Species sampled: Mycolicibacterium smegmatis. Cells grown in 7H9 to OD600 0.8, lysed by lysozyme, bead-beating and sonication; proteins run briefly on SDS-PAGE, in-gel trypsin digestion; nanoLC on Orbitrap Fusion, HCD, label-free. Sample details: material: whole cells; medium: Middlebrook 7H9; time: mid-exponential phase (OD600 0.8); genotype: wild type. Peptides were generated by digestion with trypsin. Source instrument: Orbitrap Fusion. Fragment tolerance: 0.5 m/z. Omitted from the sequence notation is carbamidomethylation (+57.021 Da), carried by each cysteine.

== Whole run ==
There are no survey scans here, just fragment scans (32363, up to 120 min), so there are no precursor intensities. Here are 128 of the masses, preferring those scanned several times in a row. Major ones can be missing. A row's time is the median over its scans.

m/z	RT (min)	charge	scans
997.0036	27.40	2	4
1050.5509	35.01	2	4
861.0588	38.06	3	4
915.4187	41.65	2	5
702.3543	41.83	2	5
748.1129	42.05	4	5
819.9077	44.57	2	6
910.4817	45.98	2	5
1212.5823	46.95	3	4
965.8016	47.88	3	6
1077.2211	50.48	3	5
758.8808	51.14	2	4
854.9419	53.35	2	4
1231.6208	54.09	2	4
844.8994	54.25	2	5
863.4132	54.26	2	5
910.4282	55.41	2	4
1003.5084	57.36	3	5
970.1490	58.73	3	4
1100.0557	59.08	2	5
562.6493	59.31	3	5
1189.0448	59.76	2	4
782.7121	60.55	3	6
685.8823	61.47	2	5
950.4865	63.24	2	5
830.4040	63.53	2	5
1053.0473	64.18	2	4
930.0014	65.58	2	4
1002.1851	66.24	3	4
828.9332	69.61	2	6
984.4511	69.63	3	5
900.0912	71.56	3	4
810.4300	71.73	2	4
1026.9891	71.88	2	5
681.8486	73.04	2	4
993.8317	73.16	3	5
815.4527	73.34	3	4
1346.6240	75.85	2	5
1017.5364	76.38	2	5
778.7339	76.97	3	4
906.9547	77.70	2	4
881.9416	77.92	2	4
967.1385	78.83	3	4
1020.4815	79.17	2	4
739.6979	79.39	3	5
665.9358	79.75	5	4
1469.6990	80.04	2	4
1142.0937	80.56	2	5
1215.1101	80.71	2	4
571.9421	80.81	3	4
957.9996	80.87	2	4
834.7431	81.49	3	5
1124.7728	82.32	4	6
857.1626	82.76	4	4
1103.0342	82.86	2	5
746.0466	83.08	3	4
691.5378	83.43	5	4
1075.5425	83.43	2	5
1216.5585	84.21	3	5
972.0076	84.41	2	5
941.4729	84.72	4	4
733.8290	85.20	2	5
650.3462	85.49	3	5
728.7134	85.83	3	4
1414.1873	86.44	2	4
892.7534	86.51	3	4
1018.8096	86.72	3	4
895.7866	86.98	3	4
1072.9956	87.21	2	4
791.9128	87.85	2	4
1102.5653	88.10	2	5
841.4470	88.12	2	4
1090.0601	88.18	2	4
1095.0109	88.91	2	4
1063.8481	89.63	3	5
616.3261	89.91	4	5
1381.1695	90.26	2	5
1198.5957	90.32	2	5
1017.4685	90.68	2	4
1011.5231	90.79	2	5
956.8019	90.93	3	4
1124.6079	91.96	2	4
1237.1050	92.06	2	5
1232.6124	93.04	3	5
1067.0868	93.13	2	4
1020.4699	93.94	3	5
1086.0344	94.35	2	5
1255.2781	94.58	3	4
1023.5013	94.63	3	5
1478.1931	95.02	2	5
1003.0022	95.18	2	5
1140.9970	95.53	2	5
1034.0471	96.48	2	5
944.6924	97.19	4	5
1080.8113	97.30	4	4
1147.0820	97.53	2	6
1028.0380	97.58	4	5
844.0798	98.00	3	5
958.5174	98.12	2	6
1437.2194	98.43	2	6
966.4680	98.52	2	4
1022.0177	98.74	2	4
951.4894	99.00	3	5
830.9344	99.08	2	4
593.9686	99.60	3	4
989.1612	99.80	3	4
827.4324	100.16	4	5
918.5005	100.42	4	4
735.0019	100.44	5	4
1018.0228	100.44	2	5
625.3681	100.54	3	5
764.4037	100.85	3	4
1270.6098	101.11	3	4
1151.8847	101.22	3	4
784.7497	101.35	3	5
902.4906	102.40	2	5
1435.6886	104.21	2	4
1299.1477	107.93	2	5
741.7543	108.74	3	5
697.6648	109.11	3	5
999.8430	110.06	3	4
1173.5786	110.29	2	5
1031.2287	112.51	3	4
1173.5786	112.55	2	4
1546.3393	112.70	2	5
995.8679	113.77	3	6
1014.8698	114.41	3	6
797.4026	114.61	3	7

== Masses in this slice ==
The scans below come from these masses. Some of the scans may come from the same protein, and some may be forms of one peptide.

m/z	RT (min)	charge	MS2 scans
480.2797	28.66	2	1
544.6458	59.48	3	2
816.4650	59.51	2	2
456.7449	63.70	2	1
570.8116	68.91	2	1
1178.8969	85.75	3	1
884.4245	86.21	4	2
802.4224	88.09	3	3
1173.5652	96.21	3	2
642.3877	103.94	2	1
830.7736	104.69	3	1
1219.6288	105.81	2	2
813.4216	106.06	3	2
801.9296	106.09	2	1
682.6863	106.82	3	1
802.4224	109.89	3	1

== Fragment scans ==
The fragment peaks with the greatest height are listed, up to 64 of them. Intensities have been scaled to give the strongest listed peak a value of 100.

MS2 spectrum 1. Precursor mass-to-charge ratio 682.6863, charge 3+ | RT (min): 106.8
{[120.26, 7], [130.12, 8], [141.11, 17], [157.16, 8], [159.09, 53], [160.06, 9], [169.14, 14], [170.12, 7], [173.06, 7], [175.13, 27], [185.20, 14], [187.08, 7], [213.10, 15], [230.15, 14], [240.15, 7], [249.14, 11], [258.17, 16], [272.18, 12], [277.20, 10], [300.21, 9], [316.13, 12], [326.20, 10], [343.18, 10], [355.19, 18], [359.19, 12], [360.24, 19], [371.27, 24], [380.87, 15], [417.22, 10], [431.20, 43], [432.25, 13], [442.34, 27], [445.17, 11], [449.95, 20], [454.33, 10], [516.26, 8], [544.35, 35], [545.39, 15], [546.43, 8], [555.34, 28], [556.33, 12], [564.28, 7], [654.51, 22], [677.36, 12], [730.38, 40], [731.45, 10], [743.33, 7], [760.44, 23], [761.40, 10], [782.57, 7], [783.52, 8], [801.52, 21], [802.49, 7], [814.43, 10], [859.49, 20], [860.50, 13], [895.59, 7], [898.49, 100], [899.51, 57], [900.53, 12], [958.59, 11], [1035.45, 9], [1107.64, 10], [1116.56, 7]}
Proposed peptide: WETFLTQELPAWLAANR
Confidence: 99%
Peak labels: 175.13 [y1] | 360.24 [y3] | 431.20 [y4] | 544.35 [y5] | 730.38 [y6] | 801.52 [y7] | 898.49 [y8] | 449.95 [y8²⁺] | 316.13 [b2] | 417.22 [b3] | 564.28 [b4] | 677.36 [b5] | 1035.45 [b8] | 157.16 [y1-H2O] | 272.18 [y2-NH3] | 343.18 [y3-NH3] | 760.44 [b6-H2O] | 120.26 [immonium F] | 159.09 [immonium W] | 432.25 [y4+i] | 545.39 [y5+i] | 731.45 [y6+i] | 761.40 [b6-H2O+i] | 802.49 [y7+i] | 899.51 [y8+i]

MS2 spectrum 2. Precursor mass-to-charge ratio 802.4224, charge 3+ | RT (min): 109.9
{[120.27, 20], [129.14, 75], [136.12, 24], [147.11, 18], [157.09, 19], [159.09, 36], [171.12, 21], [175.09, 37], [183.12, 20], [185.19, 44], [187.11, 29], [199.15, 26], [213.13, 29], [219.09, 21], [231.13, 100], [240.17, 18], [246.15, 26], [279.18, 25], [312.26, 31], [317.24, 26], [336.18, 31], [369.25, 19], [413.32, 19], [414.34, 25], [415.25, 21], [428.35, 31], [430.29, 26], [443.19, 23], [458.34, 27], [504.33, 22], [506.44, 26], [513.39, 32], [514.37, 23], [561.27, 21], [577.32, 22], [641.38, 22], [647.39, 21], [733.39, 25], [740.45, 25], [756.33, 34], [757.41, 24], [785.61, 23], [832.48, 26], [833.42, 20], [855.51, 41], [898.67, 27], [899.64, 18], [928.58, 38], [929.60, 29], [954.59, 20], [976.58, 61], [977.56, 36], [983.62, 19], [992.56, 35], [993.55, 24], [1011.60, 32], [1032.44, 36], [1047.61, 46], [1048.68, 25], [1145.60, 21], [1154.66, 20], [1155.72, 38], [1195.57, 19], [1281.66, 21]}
Proposed peptide: DVKPTGSAVVGLSM[+15.9949]AGSSALMLAAR
Confidence: 99%
Peak labels: 175.09 [y1] | 246.15 [y2] | 317.24 [y3] | 159.09 [y3²⁺] | 430.29 [y4] | 561.27 [y5] | 832.48 [y8] | 976.58 [y10] | 1047.61 [y11] | 1281.66 [y13] | 641.38 [y13²⁺] | 1032.44 [y22²⁺] | 1145.60 [y24²⁺] | 756.33 [b8] | 855.51 [b9] | 428.35 [b9²⁺] | 954.59 [b10] | 1011.60 [b11] | 506.44 [b11²⁺] | 157.09 [y1-H2O] | 413.32 [y4-NH3] | 187.11 [a2] | 513.39 [a5] | 983.62 [y21²⁺ or a11] | 977.56 [y10+i] | 1048.68 [y11+i]

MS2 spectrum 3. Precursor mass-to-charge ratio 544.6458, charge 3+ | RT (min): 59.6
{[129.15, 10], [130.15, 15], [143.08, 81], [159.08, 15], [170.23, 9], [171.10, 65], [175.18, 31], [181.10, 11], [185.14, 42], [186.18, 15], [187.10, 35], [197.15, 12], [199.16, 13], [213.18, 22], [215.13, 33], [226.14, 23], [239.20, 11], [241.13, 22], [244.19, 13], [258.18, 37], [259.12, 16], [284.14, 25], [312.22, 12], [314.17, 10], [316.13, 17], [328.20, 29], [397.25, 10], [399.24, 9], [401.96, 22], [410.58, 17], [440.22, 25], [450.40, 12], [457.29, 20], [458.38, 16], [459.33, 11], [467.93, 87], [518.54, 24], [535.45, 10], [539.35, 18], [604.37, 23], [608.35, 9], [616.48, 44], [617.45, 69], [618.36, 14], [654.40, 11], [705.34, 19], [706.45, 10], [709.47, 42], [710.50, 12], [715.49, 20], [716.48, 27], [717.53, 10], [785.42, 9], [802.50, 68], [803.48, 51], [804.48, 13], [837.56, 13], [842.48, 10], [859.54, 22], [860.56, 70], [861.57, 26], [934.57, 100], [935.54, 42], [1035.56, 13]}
Proposed peptide: AVLVDVTPQGLVQHR
Confidence: 98%
Peak labels: 175.18 [y1] | 312.22 [y2] | 440.22 [y3] | 539.35 [y4] | 709.47 [y6] | 837.56 [y7] | 934.57 [y8] | 467.93 [y8²⁺] | 1035.56 [y9] | 518.54 [y9²⁺] | 171.10 [b2] | 284.14 [b3] | 143.08 [a2] | 710.50 [y6+i] | 935.54 [y8+i]

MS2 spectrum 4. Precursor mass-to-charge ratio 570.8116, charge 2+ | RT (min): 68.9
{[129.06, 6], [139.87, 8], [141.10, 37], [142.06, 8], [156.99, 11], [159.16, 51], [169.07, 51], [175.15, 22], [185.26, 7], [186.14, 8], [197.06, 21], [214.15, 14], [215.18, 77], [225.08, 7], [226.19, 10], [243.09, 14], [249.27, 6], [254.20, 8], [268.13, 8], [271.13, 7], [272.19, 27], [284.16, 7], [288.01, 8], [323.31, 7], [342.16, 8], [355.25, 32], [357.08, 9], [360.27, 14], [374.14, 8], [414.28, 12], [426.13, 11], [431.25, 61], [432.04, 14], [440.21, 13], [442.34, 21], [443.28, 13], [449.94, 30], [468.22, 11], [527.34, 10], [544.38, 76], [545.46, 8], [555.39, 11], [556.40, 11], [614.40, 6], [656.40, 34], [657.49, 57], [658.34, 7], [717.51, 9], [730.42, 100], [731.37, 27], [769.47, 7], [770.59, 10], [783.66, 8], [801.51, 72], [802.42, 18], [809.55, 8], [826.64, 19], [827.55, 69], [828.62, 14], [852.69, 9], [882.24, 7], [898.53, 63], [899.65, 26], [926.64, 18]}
Relative to scan 1, this peptide measures about 905.43 Da lighter. Recurring here: scan 1's y1, y3, y4, y5, y6, y7, y8 and y8²⁺.
Proposed peptide: ELPAWLAANR
Confidence: 99%
Peak labels: 175.15 [y1] | 360.27 [y3] | 431.25 [y4] | 544.38 [y5] | 730.42 [y6] | 801.51 [y7] | 898.53 [y8] | 449.94 [y8²⁺] | 243.09 [b2] | 271.13 [y2-H2O] | 272.19 [y2-NH3] | 342.16 [y3-H2O] | 414.28 [y4-NH3] | 527.34 [y5-NH3] | 225.08 [b2-H2O] | 215.18 [a2] | 159.16 [immonium W] | 545.46 [y5+i] | 731.37 [y6+i] | 802.42 [y7+i] | 899.65 [y8+i]

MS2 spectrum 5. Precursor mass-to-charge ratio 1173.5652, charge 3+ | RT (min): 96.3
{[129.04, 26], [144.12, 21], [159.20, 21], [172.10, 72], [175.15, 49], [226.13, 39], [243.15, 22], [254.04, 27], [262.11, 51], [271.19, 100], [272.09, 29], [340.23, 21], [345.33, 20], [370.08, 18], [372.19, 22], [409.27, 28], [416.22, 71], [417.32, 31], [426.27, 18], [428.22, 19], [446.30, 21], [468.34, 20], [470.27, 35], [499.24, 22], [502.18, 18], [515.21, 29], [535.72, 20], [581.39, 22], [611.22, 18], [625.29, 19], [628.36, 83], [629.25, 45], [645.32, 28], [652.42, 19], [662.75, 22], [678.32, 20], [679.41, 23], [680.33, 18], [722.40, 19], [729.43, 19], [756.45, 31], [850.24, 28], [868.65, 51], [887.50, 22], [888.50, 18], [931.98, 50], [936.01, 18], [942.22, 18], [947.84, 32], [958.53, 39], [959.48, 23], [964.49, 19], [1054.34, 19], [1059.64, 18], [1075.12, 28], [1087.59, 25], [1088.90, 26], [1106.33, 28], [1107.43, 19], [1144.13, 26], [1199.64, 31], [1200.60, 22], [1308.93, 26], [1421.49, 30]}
Proposed peptide: NGVFNFPQSGTHNWAYWGQQLQAMKPDLQR
Confidence: 90%
Peak labels: 175.15 [y1] | 416.22 [y3] | 628.36 [y5] | 756.45 [y6] | 887.50 [y7] | 958.53 [y8] | 1199.64 [y10] | 850.24 [y14²⁺] | 645.32 [y16³⁺] | 947.84 [y24³⁺] | 172.10 [b2] | 271.19 [b3] | 679.41 [b6] | 964.49 [b25³⁺] | 254.04 [b3-NH3] | 515.21 [b5-NH3] | 1087.59 [b19-H2O²⁺] | 144.12 [a2] | 243.15 [a3] | 159.20 [immonium W] | 629.25 [y5+i] | 959.48 [y8+i] | 1200.60 [y10+i]

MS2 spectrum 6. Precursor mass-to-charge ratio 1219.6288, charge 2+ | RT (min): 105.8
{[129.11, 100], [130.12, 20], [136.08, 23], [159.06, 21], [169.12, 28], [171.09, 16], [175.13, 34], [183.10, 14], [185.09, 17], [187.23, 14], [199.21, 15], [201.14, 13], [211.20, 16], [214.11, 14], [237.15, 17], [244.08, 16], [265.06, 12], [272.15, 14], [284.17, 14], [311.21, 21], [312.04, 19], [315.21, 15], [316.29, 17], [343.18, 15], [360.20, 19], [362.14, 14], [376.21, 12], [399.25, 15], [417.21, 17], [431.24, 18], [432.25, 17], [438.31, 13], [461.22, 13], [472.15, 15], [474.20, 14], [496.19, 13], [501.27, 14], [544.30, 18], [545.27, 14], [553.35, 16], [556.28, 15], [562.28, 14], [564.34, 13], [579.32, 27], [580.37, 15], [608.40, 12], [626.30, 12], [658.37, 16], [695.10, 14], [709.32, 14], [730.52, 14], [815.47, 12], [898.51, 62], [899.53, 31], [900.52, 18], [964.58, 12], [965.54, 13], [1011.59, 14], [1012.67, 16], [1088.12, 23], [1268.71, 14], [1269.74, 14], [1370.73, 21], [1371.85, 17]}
Relative to scan 1, the neutral mass is about 392.21 Da heavier. The peaks in common include that scan's y1, y3, y4, y5, y6 and y8.
Proposed peptide: TYKWETFLTQELPAWLAANR
Confidence: 99%
Peak labels: 175.13 [y1] | 360.20 [y3] | 431.24 [y4] | 544.30 [y5] | 730.52 [y6] | 898.51 [y8] | 1011.59 [y9] | 1268.71 [y11] | 815.47 [y14²⁺] | 265.06 [b2] | 579.32 [b4] | 272.15 [y2-NH3] | 343.18 [y3-NH3] | 376.21 [b3-NH3] | 562.28 [b4-NH3] | 237.15 [a2] | 136.08 [immonium Y] | 159.06 [immonium W] | 899.53 [y8+i]

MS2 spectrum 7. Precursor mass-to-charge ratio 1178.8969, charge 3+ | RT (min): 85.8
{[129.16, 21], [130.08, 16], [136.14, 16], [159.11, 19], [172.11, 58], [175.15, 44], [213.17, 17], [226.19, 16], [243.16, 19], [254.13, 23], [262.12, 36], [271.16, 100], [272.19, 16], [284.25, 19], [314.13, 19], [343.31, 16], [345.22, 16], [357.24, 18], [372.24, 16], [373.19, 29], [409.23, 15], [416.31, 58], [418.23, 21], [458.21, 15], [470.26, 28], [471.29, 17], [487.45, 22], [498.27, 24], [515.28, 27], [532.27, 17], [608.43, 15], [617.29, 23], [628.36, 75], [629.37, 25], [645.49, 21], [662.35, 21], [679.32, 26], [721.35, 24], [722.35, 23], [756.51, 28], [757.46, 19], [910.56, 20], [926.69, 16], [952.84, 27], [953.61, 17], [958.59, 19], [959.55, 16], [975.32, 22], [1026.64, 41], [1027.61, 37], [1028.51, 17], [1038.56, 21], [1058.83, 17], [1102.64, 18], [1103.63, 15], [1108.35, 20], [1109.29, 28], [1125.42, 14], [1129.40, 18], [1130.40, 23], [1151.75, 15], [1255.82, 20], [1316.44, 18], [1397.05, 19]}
Compared with scan 5, the neutral mass is about 16.00 Da heavier. Recurring here: that scan's b2, b3, b6, y1, y3, y5 and y6. Moved by the same mass, divided by the ion's charge: scan 5's y24³⁺ to 952.84.
Proposed peptide: NGVFNFPQSGTHNWAYWGQQLQAM[+15.9949]KPDLQR
Confidence: 99%
Peak labels: 175.15 [y1] | 416.31 [y3] | 628.36 [y5] | 756.51 [y6] | 1102.64 [y9] | 608.43 [y10²⁺] | 975.32 [y16²⁺] | 1125.42 [y18²⁺] | 952.84 [y24³⁺] | 172.11 [b2] | 271.16 [b3] | 418.23 [b4] | 532.27 [b5] | 679.32 [b6] | 254.13 [b3-NH3] | 515.28 [b5-NH3] | 662.35 [b6-NH3] | 1151.75 [b20-H2O²⁺] | 243.16 [a3] | 1316.44 [y22²⁺ or b23²⁺] | 136.14 [immonium Y] | 159.11 [immonium W] | 629.37 [y5+i] | 1103.63 [y9+i]

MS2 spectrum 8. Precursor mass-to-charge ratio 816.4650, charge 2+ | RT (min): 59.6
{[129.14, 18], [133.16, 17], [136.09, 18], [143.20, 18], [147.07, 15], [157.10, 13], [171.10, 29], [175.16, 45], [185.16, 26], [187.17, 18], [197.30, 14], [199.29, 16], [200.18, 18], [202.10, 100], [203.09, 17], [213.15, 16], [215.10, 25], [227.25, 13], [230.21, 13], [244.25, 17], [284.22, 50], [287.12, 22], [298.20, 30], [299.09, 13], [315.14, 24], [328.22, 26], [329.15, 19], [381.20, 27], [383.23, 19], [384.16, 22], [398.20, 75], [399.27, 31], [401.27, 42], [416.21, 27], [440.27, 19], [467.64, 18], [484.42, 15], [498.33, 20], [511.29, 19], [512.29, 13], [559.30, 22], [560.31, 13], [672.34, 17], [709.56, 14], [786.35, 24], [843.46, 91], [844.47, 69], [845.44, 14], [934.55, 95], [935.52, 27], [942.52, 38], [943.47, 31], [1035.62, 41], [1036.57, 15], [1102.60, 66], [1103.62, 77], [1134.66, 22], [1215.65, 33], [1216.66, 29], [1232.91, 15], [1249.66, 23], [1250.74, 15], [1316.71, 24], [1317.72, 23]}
The same neutral mass as scan 3, at another charge and at about the same time. The peaks in common include that scan's b2, b3, y1, y3, y6, y8 and y9.
Proposed peptide: AVLVDVTPQGLVQHR
Confidence: 99%
Peak labels: 175.16 [y1] | 440.27 [y3] | 709.56 [y6] | 934.55 [y8] | 1035.62 [y9] | 1134.66 [y10] | 1249.66 [y11] | 171.10 [b2] | 284.22 [b3] | 383.23 [b4] | 498.33 [b5] | 157.10 [y1-H2O] | 143.20 [a2] | 935.52 [y8+i] | 1036.57 [y9+i] | 1250.74 [y11+i]

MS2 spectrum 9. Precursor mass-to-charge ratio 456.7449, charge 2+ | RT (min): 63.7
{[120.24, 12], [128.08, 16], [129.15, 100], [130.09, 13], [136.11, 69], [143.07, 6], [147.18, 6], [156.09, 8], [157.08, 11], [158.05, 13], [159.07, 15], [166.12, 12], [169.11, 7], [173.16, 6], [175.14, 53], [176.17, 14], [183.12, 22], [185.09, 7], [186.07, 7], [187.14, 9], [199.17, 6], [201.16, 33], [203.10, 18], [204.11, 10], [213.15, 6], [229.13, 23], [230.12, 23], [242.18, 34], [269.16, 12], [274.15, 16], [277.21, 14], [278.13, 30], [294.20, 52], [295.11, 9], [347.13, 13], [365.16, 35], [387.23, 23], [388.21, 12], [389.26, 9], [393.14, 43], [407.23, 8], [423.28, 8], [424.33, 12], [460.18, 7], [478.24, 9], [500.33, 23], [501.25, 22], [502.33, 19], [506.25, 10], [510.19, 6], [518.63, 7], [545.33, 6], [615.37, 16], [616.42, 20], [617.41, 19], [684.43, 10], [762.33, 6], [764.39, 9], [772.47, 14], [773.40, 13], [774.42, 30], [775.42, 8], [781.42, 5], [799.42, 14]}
Proposed peptide: IDGGYLKF
Confidence: 99%
Peak labels: 166.12 [y1] | 294.20 [y2] | 407.23 [y3] | 684.43 [y6] | 799.42 [y7] | 229.13 [b2] | 506.25 [b5] | 781.42 [y7-H2O] | 201.16 [a2] | 120.24 [immonium F] | 136.11 [immonium Y]

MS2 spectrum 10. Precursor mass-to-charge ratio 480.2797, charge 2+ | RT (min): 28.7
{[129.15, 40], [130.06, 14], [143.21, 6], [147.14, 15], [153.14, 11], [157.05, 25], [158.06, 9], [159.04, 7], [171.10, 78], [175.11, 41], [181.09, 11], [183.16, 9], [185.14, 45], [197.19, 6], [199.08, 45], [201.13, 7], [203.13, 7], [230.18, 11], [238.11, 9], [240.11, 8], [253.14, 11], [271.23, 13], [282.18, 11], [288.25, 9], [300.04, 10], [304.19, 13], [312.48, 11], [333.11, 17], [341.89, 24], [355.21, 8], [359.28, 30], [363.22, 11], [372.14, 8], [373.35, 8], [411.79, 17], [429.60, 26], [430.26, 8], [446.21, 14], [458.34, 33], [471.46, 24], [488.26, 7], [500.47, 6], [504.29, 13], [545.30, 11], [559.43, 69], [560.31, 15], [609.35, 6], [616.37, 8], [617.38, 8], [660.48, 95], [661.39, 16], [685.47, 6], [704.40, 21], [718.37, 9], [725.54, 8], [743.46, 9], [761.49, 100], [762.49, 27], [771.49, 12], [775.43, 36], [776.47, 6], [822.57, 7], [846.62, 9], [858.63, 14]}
Proposed peptide: TPTTTVAIR
Confidence: 99%
Peak labels: 175.11 [y1] | 288.25 [y2] | 359.28 [y3] | 458.34 [y4] | 559.43 [y5] | 660.48 [y6] | 761.49 [y7] | 858.63 [y8] | 199.08 [b2] | 300.04 [b3] | 157.05 [y1-H2O] | 743.46 [y7-H2O] | 181.09 [b2-H2O] | 282.18 [b3-H2O] | 171.10 [a2] | 271.23 [y2-NH3 or y5-H2O²⁺] | 471.46 [p-H2O²⁺] | 560.31 [y5+i] | 661.39 [y6+i] | 762.49 [y7+i]

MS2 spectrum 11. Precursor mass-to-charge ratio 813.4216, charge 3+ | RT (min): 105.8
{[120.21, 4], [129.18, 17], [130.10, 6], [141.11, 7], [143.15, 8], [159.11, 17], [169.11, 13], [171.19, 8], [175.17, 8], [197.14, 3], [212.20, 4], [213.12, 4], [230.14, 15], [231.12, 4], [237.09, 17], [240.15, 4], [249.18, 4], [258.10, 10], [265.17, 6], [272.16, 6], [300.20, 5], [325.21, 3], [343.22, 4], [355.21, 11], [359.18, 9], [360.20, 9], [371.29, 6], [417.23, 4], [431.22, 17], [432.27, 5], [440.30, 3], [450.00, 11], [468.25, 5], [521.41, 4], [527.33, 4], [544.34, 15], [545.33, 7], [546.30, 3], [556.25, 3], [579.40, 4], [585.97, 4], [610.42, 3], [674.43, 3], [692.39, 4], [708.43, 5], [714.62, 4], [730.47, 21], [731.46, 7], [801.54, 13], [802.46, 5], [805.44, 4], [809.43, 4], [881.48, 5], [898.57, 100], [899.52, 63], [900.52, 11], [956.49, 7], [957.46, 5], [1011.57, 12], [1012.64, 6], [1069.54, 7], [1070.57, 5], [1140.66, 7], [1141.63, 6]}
The same neutral mass as scan 6, at another charge and at about the same time. The peaks in common include scan 6's b4, y1, y3, y4, y5, y6, y8 and y9.
Proposed peptide: TYKWETFLTQELPAWLAANR
Confidence: 98%
Peak labels: 175.17 [y1] | 360.20 [y3] | 431.22 [y4] | 544.34 [y5] | 730.47 [y6] | 801.54 [y7] | 898.57 [y8] | 450.00 [y8²⁺] | 1011.57 [y9] | 1140.66 [y10] | 265.17 [b2] | 197.14 [b3²⁺] | 579.40 [b4] | 708.43 [b5] | 809.43 [b6] | 956.49 [b7] | 1069.54 [b8] | 585.97 [b9²⁺] | 714.62 [b11²⁺] | 272.16 [y2-NH3] | 343.22 [y3-NH3] | 527.33 [y5-NH3] | 881.48 [y8-NH3] | 237.09 [a2] | 120.21 [immonium F] | 159.11 [immonium W] | 432.27 [y4+i] | 545.33 [y5+i] | 731.46 [y6+i] | 802.46 [y7+i] | 899.52 [y8+i] | 957.46 [b7+i] | 1012.64 [y9+i] | 1070.57 [b8+i] | 1141.63 [y10+i]

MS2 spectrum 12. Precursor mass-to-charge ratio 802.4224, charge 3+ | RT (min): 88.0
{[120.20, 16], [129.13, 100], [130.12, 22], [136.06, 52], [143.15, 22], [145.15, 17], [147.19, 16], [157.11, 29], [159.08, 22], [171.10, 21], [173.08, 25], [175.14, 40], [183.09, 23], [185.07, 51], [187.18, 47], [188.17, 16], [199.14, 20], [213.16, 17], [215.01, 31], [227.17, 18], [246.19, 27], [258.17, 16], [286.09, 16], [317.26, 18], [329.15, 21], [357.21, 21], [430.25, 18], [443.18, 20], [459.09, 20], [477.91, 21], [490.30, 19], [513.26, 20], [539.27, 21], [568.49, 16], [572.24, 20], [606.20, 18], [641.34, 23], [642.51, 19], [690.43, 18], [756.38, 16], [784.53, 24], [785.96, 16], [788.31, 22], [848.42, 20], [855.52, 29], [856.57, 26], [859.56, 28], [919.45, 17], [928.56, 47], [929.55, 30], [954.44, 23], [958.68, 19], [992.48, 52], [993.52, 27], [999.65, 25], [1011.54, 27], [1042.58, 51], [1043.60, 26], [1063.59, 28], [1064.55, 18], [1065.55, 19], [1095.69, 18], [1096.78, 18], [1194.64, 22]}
The same precursor as scan 2, but 22 min earlier. A modification may sit on another residue here, which would move the fragments between the two sites. The peaks in common include scan 2's b10, b11, y1, y2, y3, y3²⁺, y4 and y13²⁺.
Proposed peptide: DVKPTGSAVVGLSMAGSSALM[+15.9949]LAAR
Confidence: 99%
Peak labels: 175.14 [y1] | 246.19 [y2] | 317.26 [y3] | 159.08 [y3²⁺] | 430.25 [y4] | 690.43 [y6] | 848.42 [y8] | 992.48 [y10] | 1063.59 [y11] | 1194.64 [y12] | 641.34 [y13²⁺] | 215.01 [b2] | 756.38 [b8] | 855.52 [b9] | 954.44 [b10] | 477.91 [b10²⁺] | 1011.54 [b11] | 606.20 [b13²⁺] | 157.11 [y1-H2O] | 187.18 [a2] | 513.26 [a5] | 1064.55 [y11+i]

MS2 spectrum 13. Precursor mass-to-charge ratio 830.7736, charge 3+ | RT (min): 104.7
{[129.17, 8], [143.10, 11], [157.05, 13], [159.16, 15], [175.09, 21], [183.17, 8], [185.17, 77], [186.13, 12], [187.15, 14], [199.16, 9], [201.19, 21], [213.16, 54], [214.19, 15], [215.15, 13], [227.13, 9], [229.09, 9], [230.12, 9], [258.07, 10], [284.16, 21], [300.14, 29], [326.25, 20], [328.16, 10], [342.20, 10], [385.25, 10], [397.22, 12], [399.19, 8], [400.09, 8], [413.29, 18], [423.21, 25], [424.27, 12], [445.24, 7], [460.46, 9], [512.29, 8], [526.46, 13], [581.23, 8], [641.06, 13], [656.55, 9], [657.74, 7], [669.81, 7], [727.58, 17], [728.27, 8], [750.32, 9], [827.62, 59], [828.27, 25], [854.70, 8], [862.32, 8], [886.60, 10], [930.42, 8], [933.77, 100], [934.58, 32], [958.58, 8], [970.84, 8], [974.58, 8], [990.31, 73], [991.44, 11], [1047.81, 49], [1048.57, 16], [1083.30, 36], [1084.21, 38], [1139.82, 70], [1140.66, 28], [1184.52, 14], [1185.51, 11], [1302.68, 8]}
Proposed peptide: VILADLPDAELRPFVATMDFTR
Confidence: 99%
Peak labels: 175.09 [y1] | 423.21 [y3] | 1184.52 [y10] | 727.58 [y12²⁺] | 827.62 [y14²⁺] | 933.77 [y16²⁺] | 990.31 [y17²⁺] | 1047.81 [y18²⁺] | 1083.30 [y19²⁺] | 1139.82 [y20²⁺] | 213.16 [b2] | 326.25 [b3] | 397.22 [b4] | 199.16 [b4²⁺] | 512.29 [b5] | 157.05 [y1-H2O] | 185.17 [a2] | 1185.51 [y10+i]

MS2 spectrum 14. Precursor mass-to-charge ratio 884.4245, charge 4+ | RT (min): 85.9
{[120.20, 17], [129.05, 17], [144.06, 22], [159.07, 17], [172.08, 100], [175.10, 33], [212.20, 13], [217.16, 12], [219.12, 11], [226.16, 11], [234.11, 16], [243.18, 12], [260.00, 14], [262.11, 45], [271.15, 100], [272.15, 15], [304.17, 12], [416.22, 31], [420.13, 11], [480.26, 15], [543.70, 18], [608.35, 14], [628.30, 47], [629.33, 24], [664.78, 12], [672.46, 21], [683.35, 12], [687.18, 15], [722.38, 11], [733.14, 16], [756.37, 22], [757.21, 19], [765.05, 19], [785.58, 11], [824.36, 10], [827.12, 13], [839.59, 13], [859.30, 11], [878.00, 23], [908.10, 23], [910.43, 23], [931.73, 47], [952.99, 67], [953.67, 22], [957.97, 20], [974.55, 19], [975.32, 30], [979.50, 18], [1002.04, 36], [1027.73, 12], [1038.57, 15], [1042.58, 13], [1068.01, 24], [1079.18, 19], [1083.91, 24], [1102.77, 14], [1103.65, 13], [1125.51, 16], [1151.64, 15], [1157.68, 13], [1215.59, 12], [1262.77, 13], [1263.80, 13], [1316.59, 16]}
Same neutral mass as scan 7, at another charge and at about the same time. The peaks in common include scan 7's y1, y3, y5, y6, y10²⁺, y16²⁺, y18²⁺ and y24³⁺.
Proposed peptide: NGVFNFPQSGTHNWAYWGQQLQAM[+15.9949]KPDLQR
Confidence: 99%
Peak labels: 175.10 [y1] | 416.22 [y3] | 628.30 [y5] | 756.37 [y6] | 974.55 [y8] | 1215.59 [y10] | 608.35 [y10²⁺] | 672.46 [y11²⁺] | 765.05 [y13²⁺] | 975.32 [y16²⁺] | 1068.01 [y17²⁺] | 1125.51 [y18²⁺] | 878.00 [y22³⁺] | 952.99 [y24³⁺] | 172.08 [b2] | 271.15 [b3] | 1151.64 [b20-H2O²⁺] | 144.06 [a2] | 243.18 [a3] | 1002.04 [y25³⁺ or b26³⁺] | 1316.59 [b23²⁺ or y22²⁺] | 120.20 [immonium F] | 159.07 [immonium W] | 629.33 [y5+i]

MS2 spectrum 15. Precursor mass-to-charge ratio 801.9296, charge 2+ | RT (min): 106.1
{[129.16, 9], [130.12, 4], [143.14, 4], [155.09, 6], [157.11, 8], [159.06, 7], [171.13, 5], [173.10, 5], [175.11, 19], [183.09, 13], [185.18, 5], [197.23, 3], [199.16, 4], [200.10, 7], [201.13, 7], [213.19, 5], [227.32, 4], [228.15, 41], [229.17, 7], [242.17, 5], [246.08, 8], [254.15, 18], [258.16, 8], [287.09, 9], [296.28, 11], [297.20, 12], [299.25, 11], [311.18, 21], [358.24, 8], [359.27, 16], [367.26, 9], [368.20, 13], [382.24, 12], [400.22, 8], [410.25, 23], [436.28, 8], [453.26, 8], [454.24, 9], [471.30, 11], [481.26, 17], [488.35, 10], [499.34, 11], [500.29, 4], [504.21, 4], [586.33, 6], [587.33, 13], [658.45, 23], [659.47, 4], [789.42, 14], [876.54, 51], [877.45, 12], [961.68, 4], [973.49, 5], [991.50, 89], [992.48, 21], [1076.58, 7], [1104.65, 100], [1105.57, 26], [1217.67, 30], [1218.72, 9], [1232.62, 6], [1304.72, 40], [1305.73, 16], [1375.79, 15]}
Proposed peptide: AGVASLIDSMAVELAR
Confidence: 99%
Peak labels: 175.11 [y1] | 246.08 [y2] | 359.27 [y3] | 488.35 [y4] | 587.33 [y5] | 658.45 [y6] | 789.42 [y7] | 876.54 [y8] | 991.50 [y9] | 1104.65 [y10] | 1217.67 [y11] | 1304.72 [y12] | 1375.79 [y13] | 129.16 [b2] | 228.15 [b3] | 299.25 [b4] | 499.34 [b6] | 157.11 [y1-H2O] | 973.49 [y9-H2O] | 368.20 [b5-H2O] | 481.26 [b6-H2O] | 200.10 [a3] | 358.24 [a5] | 471.30 [a6 or y4-NH3] | 500.29 [b6+i] | 659.47 [y6+i] | 877.45 [y8+i] | 992.48 [y9+i] | 1105.57 [y10+i] | 1218.72 [y11+i] | 1305.73 [y12+i]

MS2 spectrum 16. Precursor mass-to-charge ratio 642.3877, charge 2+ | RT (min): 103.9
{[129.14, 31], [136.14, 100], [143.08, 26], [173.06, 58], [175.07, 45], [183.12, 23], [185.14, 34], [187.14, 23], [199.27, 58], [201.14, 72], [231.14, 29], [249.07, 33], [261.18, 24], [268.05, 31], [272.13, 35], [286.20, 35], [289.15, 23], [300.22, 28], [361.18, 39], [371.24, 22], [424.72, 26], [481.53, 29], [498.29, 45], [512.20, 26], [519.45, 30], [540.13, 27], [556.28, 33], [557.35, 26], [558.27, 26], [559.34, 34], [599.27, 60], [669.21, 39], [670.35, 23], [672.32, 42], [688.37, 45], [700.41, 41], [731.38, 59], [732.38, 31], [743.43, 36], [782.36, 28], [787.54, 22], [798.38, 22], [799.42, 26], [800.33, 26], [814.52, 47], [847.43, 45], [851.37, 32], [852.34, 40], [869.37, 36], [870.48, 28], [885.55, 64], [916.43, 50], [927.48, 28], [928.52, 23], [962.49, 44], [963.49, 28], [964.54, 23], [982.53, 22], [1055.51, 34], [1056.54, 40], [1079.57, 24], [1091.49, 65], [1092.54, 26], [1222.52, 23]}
Proposed peptide: LATLAAAIAEALR
Confidence: 90%
Peak labels: 175.07 [y1] | 559.34 [y5] | 672.32 [y6] | 743.43 [y7] | 814.52 [y8] | 885.55 [y9] | 185.14 [b2] | 286.20 [b3] | 371.24 [a4]

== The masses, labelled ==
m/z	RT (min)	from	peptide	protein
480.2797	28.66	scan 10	TPTTTVAIR	Transcriptional regulator, MarR family (I7GBY6)
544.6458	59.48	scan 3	AVLVDVTPQGLVQHR	Transcriptional regulator, MarR family (I7GBY6)
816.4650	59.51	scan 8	AVLVDVTPQGLVQHR	Transcriptional regulator, MarR family (I7GBY6)
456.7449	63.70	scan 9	IDGGYLKF	2-deoxy-D-gluconate 3-dehydrogenase (A0QXP6)
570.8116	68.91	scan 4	ELPAWLAANR	Esterase (I7GFQ8)
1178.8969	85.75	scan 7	NGVFNFPQSGTHNWAYWGQQLQAM[+15.9949]KPDLQR	Esterase (I7GFQ8)
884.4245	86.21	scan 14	NGVFNFPQSGTHNWAYWGQQLQAM[+15.9949]KPDLQR	Esterase (I7GFQ8)
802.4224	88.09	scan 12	DVKPTGSAVVGLSMAGSSALM[+15.9949]LAAR	Esterase (I7GFQ8)
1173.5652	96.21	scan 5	NGVFNFPQSGTHNWAYWGQQLQAMKPDLQR	Esterase (I7GFQ8)
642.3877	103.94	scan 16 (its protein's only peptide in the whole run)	LATLAAAIAEALR	TetR family protein transcriptional regulator (A0QXY5) (rests on one peptide)
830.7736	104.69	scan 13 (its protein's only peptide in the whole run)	VILADLPDAELRPFVATMDFTR	Transcriptional regulator IclR (I7FFB9) (rests on one peptide)
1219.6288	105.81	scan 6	TYKWETFLTQELPAWLAANR	Esterase (I7GFQ8)
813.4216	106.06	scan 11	TYKWETFLTQELPAWLAANR	Esterase (I7GFQ8)
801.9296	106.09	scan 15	AGVASLIDSMAVELAR	2-deoxy-D-gluconate 3-dehydrogenase (A0QXP6)
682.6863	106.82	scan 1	WETFLTQELPAWLAANR	Esterase (I7GFQ8)
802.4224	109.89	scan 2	DVKPTGSAVVGLSM[+15.9949]AGSSALMLAAR	Esterase (I7GFQ8)

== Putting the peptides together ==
- Scans 1, 2, 4, 5, 6, 7, 11, 12 and 14: 5 peptides of Esterase (MSMEI_6230, I7GFQ8). These scans cover residues 139-183 and 298-327 of its 335 residues.
- Scans 3, 8 and 10: 2 peptides of Transcriptional regulator, MarR family (MSMEI_6726, I7GBY6). These scans cover residues 69-77 and 96-110 of its 166 residues.
- Scans 9 and 15: 2 peptides of 2-deoxy-D-gluconate 3-dehydrogenase (MSMEG_3379, A0QXP6). These scans cover residues 171-186 and 254-261 of its 261 residues.